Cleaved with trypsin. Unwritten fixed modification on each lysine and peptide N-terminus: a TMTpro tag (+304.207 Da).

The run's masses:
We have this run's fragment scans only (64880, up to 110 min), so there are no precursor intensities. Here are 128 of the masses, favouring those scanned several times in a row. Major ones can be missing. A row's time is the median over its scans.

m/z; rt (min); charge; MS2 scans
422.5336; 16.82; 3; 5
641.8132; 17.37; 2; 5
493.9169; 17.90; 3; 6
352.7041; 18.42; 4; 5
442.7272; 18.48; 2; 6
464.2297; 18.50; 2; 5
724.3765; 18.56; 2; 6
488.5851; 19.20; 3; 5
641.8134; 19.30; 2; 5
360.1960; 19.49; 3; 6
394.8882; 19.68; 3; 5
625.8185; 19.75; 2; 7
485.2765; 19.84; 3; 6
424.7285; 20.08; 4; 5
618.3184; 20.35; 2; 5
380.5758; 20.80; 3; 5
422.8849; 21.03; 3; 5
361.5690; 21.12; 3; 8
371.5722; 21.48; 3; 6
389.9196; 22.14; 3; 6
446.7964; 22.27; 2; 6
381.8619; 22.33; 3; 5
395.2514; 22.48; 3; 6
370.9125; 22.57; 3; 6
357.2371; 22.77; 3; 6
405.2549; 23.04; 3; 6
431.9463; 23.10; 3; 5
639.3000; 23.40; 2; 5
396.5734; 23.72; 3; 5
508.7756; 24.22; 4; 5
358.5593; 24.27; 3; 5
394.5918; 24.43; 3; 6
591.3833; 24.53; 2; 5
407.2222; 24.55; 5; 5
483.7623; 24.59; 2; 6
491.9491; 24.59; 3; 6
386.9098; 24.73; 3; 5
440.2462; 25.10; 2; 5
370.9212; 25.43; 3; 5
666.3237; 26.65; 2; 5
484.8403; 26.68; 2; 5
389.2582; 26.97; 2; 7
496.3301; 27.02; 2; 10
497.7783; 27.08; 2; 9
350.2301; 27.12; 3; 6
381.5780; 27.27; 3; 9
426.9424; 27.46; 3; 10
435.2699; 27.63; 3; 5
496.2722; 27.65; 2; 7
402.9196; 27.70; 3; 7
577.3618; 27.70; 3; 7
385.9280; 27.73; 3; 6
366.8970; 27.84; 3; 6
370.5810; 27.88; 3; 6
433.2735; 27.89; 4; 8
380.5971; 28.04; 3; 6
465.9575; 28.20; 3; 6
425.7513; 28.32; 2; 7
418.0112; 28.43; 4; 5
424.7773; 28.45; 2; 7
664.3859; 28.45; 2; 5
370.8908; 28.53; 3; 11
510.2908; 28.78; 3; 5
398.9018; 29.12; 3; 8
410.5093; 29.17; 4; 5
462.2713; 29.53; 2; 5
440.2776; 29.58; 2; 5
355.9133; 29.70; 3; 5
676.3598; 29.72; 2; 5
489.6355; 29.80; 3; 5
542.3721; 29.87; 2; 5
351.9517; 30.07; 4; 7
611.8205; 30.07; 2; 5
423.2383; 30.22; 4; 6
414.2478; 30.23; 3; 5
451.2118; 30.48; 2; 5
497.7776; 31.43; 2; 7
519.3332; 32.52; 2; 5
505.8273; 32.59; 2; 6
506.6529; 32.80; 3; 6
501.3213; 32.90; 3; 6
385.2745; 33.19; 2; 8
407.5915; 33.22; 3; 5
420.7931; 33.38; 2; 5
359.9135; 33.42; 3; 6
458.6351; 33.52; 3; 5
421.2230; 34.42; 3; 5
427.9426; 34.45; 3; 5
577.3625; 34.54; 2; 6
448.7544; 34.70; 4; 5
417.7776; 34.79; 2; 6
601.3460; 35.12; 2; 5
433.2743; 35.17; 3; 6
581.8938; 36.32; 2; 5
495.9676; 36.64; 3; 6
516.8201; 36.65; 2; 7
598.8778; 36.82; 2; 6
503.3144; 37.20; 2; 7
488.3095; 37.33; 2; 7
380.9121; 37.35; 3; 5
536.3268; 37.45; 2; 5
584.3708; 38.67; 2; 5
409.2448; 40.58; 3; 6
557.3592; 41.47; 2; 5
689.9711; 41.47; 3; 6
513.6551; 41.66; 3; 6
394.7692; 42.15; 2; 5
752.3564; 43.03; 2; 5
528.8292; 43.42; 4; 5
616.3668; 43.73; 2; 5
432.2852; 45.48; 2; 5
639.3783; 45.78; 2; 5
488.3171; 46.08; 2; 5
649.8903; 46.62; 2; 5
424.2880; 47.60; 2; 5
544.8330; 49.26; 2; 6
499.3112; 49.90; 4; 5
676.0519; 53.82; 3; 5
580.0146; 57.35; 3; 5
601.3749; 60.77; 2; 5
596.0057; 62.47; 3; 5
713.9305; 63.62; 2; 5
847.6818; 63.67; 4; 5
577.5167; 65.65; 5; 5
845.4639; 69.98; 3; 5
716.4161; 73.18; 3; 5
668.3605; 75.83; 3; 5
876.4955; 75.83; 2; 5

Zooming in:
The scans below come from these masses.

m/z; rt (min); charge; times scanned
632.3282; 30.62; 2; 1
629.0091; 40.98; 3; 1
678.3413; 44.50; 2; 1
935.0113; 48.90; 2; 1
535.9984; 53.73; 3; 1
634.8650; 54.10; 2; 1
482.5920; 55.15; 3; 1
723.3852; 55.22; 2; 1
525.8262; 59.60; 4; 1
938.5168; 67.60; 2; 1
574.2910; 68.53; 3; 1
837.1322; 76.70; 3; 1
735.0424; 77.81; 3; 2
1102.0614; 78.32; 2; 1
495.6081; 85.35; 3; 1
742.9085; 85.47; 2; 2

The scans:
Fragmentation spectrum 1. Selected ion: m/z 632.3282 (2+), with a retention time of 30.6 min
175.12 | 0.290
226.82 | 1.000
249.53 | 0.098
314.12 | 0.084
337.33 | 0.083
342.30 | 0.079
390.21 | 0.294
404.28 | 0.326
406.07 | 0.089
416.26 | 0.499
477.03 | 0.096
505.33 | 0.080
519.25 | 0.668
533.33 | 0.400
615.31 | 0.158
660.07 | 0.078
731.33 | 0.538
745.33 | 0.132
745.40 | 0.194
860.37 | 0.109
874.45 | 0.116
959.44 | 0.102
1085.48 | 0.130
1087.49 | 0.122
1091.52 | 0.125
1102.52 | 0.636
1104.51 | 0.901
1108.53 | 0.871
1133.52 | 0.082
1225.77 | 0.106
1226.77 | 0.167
Candidates: {"VEPDESQR": "confident"}
Labelled peaks:
175.12 → y1
390.21 → y3
404.28 → b1
505.33 → a2
519.25 → y4
533.33 → b2
731.33 → y6
745.40 → b4
860.37 → y7
874.45 → b5

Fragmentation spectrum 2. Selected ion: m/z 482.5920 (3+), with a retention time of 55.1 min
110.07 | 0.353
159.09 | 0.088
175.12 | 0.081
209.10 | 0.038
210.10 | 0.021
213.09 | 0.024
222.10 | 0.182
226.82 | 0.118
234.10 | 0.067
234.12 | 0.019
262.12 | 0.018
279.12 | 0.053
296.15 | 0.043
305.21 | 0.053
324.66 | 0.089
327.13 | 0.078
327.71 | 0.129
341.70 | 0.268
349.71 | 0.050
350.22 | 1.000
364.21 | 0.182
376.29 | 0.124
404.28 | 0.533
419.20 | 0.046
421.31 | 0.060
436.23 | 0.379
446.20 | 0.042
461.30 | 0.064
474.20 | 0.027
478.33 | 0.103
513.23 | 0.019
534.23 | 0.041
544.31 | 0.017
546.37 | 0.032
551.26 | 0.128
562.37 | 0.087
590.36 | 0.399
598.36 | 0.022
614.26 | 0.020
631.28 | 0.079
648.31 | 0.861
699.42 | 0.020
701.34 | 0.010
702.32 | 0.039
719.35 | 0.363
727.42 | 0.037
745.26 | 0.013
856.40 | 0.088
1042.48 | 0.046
Candidates: {"VWHAPDNFR": "confident"}
Labelled peaks:
110.07 → imm. H
159.09 → imm. W
175.12 → y1
209.10 → int. HA
210.10 → y3-17^2
213.09 → int. PD
234.12 → int. NF-28
262.12 → int. NF
305.21 → tag ion
324.66 → y5^2
327.13 → int. PDN
364.21 → b3^2
376.29 → a1
404.28 → b1
419.20 → y3-17
436.23 → y3
474.20 → int. PDNF
513.23 → y8-17^2
534.23 → y4-17
551.26 → y4
562.37 → a2
590.36 → b2
631.28 → y5-17
648.31 → y5
699.42 → a3
701.34 → y6-18
702.32 → y6-17
719.35 → y6
727.42 → b3
856.40 → y7
1042.48 → y8

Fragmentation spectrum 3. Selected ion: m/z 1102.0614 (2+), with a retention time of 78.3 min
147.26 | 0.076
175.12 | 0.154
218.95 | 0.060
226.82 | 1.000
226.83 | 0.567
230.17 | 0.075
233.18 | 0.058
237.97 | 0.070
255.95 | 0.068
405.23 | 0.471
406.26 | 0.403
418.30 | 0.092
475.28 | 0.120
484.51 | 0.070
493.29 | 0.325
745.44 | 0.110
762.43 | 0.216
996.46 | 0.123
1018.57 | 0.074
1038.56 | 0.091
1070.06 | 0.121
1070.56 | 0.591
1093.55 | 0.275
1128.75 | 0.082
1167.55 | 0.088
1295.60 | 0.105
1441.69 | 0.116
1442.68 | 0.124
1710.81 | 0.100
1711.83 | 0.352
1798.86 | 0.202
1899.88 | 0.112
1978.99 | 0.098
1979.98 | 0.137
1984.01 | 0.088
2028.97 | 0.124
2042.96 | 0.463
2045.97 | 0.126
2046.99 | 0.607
Candidates: {"TSPTAFQGLGANSFDMVR": "probable"}
Labelled peaks:
175.12 → y1
405.23 → y3
406.26 → b1
475.28 → b2-18
493.29 → b2
762.43 → b5
996.46 → y9
1093.55 → precursor-17^2
1441.69 → y13
1442.68 → y13+i
1710.81 → y16

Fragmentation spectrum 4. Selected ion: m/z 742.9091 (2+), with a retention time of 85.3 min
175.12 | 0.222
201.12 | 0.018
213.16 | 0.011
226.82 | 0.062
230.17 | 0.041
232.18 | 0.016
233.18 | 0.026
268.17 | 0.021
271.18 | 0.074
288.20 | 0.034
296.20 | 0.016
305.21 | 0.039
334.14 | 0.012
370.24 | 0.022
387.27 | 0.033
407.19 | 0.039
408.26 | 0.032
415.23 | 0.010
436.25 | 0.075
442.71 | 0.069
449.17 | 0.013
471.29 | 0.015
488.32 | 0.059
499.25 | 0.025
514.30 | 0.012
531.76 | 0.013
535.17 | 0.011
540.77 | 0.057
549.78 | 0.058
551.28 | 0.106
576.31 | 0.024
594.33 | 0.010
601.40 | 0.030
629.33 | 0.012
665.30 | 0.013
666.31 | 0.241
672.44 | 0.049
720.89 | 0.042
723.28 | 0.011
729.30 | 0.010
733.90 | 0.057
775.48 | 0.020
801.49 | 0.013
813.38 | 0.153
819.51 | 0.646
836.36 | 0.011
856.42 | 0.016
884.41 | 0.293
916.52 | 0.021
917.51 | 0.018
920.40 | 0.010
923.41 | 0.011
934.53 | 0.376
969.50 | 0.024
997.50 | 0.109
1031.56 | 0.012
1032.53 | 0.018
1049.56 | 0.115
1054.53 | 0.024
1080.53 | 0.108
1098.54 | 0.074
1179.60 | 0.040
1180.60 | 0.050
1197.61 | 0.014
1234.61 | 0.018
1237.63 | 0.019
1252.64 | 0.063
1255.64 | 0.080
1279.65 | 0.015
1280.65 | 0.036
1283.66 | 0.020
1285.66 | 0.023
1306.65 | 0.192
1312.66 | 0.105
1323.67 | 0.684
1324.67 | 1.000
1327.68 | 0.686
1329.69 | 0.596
Candidates: {"MDDFALTVLR": "confident"}
Labelled peaks:
175.12 → y1
201.12 → int. TV
213.16 → int. VL
271.18 → y2-17
288.20 → y2
305.21 → tag ion
334.14 → int. DFA
370.24 → y3-17
387.27 → y3
408.26 → a1
436.25 → b1
449.17 → int. DDFA
471.29 → y4-17
488.32 → y4
551.28 → b2
601.40 → y5
666.31 → b3
672.44 → y6
733.90 → precursor-18^2
801.49 → y7-18
813.38 → b4
819.51 → y7
856.42 → a5
884.41 → b5
916.52 → y8-18
917.51 → y8-17
934.53 → y8
969.50 → a6
997.50 → b6
1031.56 → y9-18
1032.53 → y9-17
1049.56 → y9
1080.53 → b7-18
1098.54 → b7
1179.60 → b8-18
1180.60 → b8-18+i
1197.61 → b8

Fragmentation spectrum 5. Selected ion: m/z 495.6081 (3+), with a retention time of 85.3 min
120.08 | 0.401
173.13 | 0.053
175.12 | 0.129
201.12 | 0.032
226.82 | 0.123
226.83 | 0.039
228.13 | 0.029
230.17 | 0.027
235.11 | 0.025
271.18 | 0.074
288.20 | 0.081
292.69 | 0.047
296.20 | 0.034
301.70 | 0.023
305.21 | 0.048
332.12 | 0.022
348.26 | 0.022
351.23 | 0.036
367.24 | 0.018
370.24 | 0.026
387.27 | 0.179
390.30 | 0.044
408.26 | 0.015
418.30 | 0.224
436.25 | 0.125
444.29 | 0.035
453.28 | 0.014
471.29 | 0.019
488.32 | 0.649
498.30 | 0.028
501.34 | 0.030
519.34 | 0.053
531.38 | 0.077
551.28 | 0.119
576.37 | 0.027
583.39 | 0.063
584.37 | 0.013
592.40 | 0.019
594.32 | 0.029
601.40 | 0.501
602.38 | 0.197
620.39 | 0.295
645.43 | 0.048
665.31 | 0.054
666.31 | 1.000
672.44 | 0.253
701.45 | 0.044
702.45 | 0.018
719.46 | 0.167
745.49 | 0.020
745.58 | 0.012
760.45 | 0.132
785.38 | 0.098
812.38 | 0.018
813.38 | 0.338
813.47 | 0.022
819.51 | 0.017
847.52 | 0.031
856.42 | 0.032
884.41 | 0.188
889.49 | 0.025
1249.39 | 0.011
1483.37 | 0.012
Same neutral mass as scan 4, at another charge and at about the same time. Recurring here: that scan's b5, y1, y2, y3, y4, y5, y6 and y7.
Candidates: {"MDDFALTVLR": "confident"}
Labelled peaks:
120.08 → imm. F
173.13 → int. TV-28
175.12 → y1
201.12 → int. TV
271.18 → y2-17
288.20 → y2
292.69 → y5-17^2
305.21 → tag ion
370.24 → y3-17
387.27 → y3
408.26 → a1
436.25 → b1
471.29 → y4-17
488.32 → y4
551.28 → b2
583.39 → y5-18
584.37 → y5-17
601.40 → y5
666.31 → b3
672.44 → y6
785.38 → a4
813.38 → b4
819.51 → y7
856.42 → a5
884.41 → b5

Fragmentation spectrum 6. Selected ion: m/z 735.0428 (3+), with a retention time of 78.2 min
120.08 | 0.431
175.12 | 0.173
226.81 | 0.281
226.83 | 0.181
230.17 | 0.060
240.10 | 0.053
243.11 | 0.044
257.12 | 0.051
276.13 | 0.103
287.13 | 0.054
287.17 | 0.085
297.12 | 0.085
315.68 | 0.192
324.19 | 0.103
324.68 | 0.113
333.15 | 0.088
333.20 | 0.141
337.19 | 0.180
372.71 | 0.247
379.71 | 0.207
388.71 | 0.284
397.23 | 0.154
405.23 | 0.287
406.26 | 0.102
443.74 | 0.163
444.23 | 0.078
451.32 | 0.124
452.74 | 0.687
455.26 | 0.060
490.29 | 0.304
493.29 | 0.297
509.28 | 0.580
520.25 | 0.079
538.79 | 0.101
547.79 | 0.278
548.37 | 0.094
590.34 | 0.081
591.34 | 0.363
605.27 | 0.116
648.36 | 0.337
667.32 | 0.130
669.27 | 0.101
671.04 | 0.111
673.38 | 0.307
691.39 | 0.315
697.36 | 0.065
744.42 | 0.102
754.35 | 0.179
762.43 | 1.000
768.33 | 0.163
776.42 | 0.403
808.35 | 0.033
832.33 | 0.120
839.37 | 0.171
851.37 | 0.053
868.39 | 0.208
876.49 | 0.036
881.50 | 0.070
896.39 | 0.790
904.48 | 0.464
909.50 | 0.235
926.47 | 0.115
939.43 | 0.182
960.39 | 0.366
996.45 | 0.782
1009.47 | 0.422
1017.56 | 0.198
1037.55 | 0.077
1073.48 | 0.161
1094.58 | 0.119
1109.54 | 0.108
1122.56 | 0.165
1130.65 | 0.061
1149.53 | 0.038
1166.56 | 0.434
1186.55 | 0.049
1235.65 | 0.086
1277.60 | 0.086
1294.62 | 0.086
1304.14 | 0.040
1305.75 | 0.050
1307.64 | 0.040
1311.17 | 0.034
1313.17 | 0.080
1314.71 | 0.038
Same neutral mass as scan 3, in a different charge state and at about the same time. Shared peaks include scan 3's b1, b2, b5, y1, y3 and y9.
Candidates: {"TSPTAFQGLGANSFDMVR": "confident"}
Labelled peaks:
120.08 → imm. F
175.12 → y1
243.11 → int. GAN
333.15 → int. FQG
405.23 → y3
406.26 → b1
493.29 → b2
520.25 → y4
590.34 → b3
667.32 → y5
673.38 → b4-18
691.39 → b4
744.42 → b5-18
754.35 → y6
762.43 → b5
851.37 → y7-17
868.39 → y7
881.50 → a6
909.50 → b6
939.43 → y8
996.45 → y9
1037.55 → b7
1094.58 → b8
1109.54 → y10
1149.53 → y11-17
1166.56 → y11
1277.60 → y12-17
1294.62 → y12

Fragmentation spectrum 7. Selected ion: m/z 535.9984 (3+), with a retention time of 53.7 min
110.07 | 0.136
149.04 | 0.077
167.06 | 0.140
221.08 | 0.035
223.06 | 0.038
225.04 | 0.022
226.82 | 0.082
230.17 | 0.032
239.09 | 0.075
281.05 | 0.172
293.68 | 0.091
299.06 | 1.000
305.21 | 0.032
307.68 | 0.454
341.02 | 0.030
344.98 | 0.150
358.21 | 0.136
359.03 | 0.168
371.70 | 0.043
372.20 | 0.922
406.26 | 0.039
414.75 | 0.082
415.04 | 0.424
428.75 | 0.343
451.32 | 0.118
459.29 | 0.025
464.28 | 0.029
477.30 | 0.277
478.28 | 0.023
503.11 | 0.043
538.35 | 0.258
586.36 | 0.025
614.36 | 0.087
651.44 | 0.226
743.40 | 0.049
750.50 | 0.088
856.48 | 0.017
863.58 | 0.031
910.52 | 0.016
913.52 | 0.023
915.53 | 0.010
Candidates: {"TAHQ[Deamidated]LVLSK": "confident"}
Labelled peaks:
110.07 → imm. H
305.21 → tag ion
307.68 → b3^2
372.20 → b4^2
406.26 → b1
428.75 → b5^2
451.32 → y1
459.29 → b2-18
477.30 → b2
478.28 → b6^2
538.35 → y2
586.36 → a3
614.36 → b3
651.44 → y3
743.40 → b4
750.50 → y4
856.48 → b5
863.58 → y5

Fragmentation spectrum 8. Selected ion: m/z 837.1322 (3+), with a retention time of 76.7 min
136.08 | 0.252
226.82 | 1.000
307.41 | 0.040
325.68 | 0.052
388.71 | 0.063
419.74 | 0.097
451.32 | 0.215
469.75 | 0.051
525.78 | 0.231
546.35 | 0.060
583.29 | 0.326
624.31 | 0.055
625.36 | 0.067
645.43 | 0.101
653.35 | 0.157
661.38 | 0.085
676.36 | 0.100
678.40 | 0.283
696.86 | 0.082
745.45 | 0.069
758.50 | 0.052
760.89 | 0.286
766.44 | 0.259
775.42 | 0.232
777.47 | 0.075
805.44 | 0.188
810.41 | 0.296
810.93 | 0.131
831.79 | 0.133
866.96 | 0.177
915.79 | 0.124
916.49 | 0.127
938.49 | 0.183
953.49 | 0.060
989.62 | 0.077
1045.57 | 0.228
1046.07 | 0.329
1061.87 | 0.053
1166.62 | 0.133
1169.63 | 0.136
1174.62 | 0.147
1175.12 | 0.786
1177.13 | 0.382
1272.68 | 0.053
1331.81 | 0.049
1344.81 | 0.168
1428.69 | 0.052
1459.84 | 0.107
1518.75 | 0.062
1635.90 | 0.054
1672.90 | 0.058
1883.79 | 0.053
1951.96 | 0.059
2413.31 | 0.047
Candidates: {"DYVRPDDVQQVLVPVLGHR": "confident"}
Labelled peaks:
136.08 → imm. Y
419.74 → b4^2
525.78 → b6^2
583.29 → b2
624.31 → b8-17^2
661.38 → y6-17
678.40 → y6
696.86 → b9^2
760.89 → b10^2
777.47 → y7
810.41 → b11^2
866.96 → b12^2
916.49 → b13^2
989.62 → y9
1045.57 → y18^2
1046.07 → y18^2+i
1344.81 → y12
1459.84 → y13

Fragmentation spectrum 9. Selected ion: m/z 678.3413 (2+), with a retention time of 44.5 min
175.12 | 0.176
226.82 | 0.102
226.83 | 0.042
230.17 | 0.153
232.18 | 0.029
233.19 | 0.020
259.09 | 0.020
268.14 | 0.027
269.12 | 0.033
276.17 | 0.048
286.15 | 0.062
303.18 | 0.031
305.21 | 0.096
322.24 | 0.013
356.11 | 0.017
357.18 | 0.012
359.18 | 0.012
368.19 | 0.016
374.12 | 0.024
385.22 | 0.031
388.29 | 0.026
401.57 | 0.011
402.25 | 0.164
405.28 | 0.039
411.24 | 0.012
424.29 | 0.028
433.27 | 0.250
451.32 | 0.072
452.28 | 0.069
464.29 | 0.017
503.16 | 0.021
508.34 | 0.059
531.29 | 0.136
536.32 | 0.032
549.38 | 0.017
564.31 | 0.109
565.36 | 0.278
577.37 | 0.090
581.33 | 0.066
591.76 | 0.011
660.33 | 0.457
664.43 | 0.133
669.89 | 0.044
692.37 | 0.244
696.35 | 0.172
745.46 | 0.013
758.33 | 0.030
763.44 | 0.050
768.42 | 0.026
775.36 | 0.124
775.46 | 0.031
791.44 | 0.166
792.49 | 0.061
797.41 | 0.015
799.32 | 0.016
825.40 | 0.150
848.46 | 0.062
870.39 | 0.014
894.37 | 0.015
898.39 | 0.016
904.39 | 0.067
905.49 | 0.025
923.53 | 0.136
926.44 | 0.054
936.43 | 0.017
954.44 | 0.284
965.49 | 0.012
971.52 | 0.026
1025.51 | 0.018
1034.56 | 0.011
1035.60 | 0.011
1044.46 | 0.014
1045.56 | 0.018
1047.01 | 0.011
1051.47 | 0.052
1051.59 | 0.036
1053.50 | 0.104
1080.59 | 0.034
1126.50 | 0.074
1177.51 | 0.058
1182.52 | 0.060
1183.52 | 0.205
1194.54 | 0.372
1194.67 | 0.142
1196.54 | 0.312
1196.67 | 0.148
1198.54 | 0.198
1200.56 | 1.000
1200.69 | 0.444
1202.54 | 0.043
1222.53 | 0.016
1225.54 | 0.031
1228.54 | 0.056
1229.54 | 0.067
Candidates: unidentified
Part of the spectrum fits: QMQVGGK, 2+, precursor 678.40. Ions: y1 451.32, y2 508.34, b2 564.31, y3 565.36, y4 664.43, b3 692.37, b4 791.44, y5 792.49, b5 848.46, b6 905.49, y6 923.53

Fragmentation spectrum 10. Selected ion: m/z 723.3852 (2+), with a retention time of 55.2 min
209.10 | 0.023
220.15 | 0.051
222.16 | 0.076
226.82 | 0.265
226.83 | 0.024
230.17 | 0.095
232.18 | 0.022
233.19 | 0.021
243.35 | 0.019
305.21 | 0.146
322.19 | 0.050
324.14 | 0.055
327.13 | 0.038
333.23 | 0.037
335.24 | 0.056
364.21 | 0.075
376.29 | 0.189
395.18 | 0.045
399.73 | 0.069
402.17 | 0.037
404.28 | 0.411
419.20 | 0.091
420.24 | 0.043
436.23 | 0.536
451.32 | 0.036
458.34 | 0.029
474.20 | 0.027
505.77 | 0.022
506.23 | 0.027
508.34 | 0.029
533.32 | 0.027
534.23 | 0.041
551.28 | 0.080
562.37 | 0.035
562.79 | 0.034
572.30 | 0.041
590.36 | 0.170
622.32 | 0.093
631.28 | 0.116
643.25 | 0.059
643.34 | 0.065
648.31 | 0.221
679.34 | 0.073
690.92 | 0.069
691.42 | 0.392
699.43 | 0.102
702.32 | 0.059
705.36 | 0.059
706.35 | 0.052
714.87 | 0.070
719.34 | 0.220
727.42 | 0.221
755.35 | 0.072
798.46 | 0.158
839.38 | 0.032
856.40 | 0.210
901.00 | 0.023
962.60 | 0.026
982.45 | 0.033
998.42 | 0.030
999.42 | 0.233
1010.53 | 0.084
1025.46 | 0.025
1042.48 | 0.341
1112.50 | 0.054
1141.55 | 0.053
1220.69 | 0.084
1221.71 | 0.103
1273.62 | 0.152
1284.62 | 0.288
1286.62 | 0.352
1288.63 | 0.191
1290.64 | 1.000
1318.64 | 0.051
The same neutral mass as scan 2, at another charge and at about the same time. Shared peaks include scan 2's b1, b2, b3, y3, y5, y6, y7 and y8.
Candidates: {"VWHAPDNFR": "confident"}
Labelled peaks:
209.10 → int. HA
305.21 → tag ion
322.19 → y2
324.14 → int. WH
327.13 → int. PDN
376.29 → a1
395.18 → int. WHA
399.73 → b4^2
404.28 → b1
419.20 → y3-17
436.23 → y3
474.20 → int. PDNF
505.77 → b6^2
534.23 → y4-17
562.37 → a2
562.79 → b7^2
590.36 → b2
631.28 → y5-17
648.31 → y5
699.43 → a3
702.32 → y6-17
714.87 → precursor-17^2
719.34 → y6
727.42 → b3
798.46 → b4
839.38 → y7-17
856.40 → y7
1010.53 → b6
1025.46 → y8-17
1042.48 → y8

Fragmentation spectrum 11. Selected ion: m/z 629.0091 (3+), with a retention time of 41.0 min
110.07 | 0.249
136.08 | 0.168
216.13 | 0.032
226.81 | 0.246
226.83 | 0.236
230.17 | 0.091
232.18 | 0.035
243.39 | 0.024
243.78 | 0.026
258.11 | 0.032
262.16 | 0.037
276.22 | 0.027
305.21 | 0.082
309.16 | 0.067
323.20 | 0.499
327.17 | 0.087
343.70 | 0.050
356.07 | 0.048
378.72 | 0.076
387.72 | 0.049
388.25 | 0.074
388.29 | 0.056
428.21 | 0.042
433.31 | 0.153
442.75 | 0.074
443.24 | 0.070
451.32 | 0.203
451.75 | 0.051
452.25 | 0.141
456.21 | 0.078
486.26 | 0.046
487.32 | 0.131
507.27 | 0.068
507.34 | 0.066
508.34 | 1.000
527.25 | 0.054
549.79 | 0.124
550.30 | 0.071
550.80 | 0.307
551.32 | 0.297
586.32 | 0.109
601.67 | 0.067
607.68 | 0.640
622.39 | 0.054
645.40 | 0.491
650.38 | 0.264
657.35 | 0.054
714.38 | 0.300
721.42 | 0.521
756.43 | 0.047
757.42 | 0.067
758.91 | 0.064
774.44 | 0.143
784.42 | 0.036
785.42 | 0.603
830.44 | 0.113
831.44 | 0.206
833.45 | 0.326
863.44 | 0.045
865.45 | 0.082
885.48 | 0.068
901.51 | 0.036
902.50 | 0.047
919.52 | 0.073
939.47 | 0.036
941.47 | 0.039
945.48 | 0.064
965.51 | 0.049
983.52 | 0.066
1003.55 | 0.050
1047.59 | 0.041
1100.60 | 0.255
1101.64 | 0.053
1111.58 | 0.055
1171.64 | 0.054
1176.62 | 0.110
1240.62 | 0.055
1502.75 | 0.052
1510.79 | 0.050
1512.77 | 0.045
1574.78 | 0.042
Candidates: {"M[Oxidation]VYAPTQEHGK": "confident"}
Labelled peaks:
110.07 → imm. H
136.08 → imm. Y
258.11 → int. QE
305.21 → tag ion
309.16 → int. PTQ-18
323.20 → y3^2
327.17 → int. PTQ
378.72 → y4-18^2
387.72 → y4^2
433.31 → y1-18
442.75 → y5-18^2
443.24 → y5-17^2
451.32 → y1
451.75 → y5^2
452.25 → b1
456.21 → int. PTQE
487.32 → b2-64
508.34 → y2
550.80 → y7^2
551.32 → b2
586.32 → y8^2
607.68 → precursor-64^3
645.40 → y3
650.38 → b3-64
714.38 → b3
721.42 → b4-64
756.43 → y4-18
757.42 → a4
774.44 → y4
785.42 → b4
885.48 → y5-17
902.50 → y5
919.52 → b6-64
965.51 → b6-18
983.52 → b6
1003.55 → y6
1100.60 → y7
1111.58 → b7
1171.64 → y8
1176.62 → b8-64
1240.62 → b8

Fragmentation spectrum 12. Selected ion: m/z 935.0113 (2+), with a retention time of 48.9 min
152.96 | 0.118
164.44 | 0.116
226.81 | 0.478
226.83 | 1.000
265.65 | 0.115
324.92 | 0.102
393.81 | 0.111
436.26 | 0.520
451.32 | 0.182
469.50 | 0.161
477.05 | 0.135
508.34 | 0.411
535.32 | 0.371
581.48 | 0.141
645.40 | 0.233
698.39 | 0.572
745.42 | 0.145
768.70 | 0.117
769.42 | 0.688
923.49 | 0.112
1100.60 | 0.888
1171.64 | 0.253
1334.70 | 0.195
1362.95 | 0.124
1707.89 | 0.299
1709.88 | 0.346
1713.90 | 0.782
Compared with scan 11, this peptide measures about 16.00 Da lighter. Recurring here: that scan's y1, y2, y3, y7 and y8. Moved by the same mass: scan 11's b1 to 436.26, b2 to 535.32, b3 to 698.39, b4 to 769.42.
Candidates: {"MVYAPTQEHGK": "confident"}
Labelled peaks:
436.26 → b1
451.32 → y1
508.34 → y2
535.32 → b2
645.40 → y3
698.39 → b3
769.42 → b4
1100.60 → y7
1171.64 → y8
1334.70 → y9

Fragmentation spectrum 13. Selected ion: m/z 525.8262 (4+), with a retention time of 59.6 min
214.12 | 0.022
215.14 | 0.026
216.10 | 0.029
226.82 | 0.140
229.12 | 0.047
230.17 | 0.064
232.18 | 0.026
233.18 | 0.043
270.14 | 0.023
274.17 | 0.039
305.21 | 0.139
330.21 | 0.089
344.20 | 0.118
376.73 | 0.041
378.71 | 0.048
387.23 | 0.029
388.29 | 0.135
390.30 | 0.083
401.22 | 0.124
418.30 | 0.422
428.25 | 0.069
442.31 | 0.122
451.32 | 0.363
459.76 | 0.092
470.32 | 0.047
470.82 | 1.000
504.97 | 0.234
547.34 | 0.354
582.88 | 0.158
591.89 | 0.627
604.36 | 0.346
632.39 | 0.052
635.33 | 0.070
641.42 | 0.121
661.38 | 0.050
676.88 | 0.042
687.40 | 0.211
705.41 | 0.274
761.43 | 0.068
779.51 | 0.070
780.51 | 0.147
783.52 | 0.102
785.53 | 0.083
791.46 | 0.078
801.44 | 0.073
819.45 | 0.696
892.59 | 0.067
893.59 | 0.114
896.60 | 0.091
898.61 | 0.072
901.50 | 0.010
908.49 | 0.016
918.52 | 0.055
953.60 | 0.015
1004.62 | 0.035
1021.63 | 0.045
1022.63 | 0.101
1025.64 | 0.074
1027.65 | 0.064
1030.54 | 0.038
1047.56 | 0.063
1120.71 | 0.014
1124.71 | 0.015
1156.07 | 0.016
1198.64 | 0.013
Candidates: {"LEGTNVELGKK": "confident"}
Labelled peaks:
214.12 → int. NV
216.10 → int. TN
229.12 → int. VE
305.21 → tag ion
390.30 → a1
418.30 → b1
442.31 → y2^2
451.32 → y1
470.82 → y3^2
547.34 → b2
582.88 → y5-18^2
591.89 → y5^2
604.36 → b3
641.42 → y6^2
687.40 → b4-18
705.41 → b4
791.46 → a5
801.44 → b5-18
819.45 → b5
901.50 → b6-17
918.52 → b6
1030.54 → b7-17
1047.56 → b7

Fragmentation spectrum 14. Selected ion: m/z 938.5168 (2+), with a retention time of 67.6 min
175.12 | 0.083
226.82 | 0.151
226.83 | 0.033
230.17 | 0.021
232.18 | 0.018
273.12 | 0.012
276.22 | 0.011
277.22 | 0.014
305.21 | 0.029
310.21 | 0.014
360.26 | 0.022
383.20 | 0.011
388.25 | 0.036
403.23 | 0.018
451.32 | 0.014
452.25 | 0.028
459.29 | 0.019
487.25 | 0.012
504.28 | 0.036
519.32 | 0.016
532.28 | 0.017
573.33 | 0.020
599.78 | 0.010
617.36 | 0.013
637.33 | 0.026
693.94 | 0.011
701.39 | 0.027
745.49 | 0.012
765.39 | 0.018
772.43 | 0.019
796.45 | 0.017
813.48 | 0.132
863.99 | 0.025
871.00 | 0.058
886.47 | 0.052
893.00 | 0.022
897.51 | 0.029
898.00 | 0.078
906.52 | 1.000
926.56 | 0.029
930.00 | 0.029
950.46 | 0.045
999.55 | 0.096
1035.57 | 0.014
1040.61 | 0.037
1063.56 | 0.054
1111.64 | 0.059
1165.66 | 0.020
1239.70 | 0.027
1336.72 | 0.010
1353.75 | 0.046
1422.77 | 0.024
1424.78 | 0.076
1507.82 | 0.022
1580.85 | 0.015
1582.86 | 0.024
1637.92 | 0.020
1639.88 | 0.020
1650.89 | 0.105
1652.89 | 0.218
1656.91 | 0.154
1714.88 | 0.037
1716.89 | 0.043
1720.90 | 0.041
Candidates: {"M[Oxidation]ANQANIPVITLDR": "confident"}
Labelled peaks:
175.12 → y1
273.12 → y2-17
305.21 → tag ion
310.21 → int. IPV
403.23 → y3
452.25 → b1
459.29 → b2-64
487.25 → y4-17
504.28 → y4
573.33 → b3-64
617.36 → y5
637.33 → b3
701.39 → b4-64
765.39 → b4
796.45 → y7-17
813.48 → y7
886.47 → b6-64
906.52 → precursor-64^2
926.56 → y8
930.00 → precursor-17^2
950.46 → b6
999.55 → b7-64
1040.61 → y9
1063.56 → b7
1111.64 → y10
1239.70 → y11
1336.72 → y12-17
1353.75 → y12
1424.78 → y13
1637.92 → b13-64

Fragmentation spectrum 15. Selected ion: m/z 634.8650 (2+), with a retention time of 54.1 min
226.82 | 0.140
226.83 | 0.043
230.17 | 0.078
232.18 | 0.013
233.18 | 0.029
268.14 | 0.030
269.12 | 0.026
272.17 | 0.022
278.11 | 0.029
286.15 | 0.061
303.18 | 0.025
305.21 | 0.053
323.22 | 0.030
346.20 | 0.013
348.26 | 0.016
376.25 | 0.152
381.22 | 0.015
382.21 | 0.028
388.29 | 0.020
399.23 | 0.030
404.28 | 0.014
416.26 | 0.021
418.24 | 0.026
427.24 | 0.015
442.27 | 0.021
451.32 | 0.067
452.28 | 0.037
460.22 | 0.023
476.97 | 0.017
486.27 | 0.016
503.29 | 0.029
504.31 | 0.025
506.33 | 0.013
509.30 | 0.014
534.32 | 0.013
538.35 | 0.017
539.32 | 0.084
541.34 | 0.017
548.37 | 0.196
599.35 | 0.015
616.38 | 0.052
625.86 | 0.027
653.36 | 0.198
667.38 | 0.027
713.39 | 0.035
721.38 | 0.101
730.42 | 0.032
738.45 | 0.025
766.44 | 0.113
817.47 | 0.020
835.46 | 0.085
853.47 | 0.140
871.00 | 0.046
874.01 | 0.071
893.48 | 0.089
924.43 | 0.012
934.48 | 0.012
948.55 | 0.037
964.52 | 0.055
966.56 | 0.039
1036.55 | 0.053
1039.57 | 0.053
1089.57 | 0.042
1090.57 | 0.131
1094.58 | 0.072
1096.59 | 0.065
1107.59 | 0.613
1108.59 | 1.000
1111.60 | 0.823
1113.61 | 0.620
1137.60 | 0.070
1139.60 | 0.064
Candidates: {"AYNLSLQR": "confident"}
Labelled peaks:
286.15 → y2-17
303.18 → y2
305.21 → tag ion
348.26 → a1
376.25 → b1
399.23 → y3-17
416.26 → y3
486.27 → y4-17
503.29 → y4
539.32 → b2
599.35 → y5-17
616.38 → y5
625.86 → precursor-18^2
653.36 → b3
713.39 → y6-17
730.42 → y6
738.45 → a4
766.44 → b4
835.46 → b5-18
853.47 → b5
893.48 → y7
948.55 → b6-18
966.56 → b6

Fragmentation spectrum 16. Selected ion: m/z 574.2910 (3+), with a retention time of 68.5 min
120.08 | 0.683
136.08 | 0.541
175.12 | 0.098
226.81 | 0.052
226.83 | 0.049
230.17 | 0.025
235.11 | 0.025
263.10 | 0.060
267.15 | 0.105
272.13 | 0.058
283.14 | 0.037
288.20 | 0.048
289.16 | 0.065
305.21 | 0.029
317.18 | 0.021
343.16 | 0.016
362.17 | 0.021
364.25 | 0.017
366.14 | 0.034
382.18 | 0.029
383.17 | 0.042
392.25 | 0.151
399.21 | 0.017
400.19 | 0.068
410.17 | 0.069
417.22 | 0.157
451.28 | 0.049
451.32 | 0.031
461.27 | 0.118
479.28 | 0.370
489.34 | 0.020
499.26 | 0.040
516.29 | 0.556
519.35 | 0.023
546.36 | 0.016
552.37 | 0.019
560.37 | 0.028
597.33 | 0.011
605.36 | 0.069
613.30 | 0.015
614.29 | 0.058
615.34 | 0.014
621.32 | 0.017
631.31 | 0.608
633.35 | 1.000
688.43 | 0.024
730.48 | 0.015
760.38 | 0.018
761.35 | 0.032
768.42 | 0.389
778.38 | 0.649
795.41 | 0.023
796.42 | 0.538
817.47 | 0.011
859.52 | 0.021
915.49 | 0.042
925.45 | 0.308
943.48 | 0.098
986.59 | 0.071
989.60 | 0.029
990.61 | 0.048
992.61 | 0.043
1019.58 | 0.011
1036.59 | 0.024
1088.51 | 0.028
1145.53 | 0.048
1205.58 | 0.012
Candidates: {"SSPGYFFDVQNR": "confident"}
Labelled peaks:
120.08 → imm. F
136.08 → imm. Y
175.12 → y1
235.11 → int. FD-28
263.10 → int. FD
272.13 → y2-17
289.16 → y2
305.21 → tag ion
343.16 → int. DVQ
362.17 → int. FDV
364.25 → a1
392.25 → b1
399.21 → y3-18
400.19 → y3-17
410.17 → int. FFD
417.22 → y3
451.28 → a2
461.27 → b2-18
479.28 → b2
499.26 → y4-17
516.29 → y4
605.36 → a4
613.30 → y5-18
614.29 → y5-17
615.34 → b4-18
631.31 → y5
633.35 → b4
760.38 → y6-18
761.35 → y6-17
768.42 → a5
778.38 → y6
796.42 → b5
915.49 → a6
925.45 → y7
943.48 → b6
1088.51 → y8
1145.53 → y9
1205.58 → b8

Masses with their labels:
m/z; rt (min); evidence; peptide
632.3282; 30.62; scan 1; VEPDESQR
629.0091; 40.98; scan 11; M[Oxidation]VYAPTQEHGK
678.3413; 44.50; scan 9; no label
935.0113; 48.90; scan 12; MVYAPTQEHGK
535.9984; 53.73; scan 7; TAHQ[Deamidated]LVLSK
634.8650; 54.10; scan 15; AYNLSLQR
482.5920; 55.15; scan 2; VWHAPDNFR
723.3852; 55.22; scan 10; VWHAPDNFR
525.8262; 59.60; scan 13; LEGTNVELGKK
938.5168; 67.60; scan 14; M[Oxidation]ANQANIPVITLDR
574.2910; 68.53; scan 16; SSPGYFFDVQNR
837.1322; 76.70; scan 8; DYVRPDDVQQVLVPVLGHR
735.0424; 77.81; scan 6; TSPTAFQGLGANSFDMVR
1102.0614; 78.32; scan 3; TSPTAFQGLGANSFDMVR
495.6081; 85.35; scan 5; MDDFALTVLR
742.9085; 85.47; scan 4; MDDFALTVLR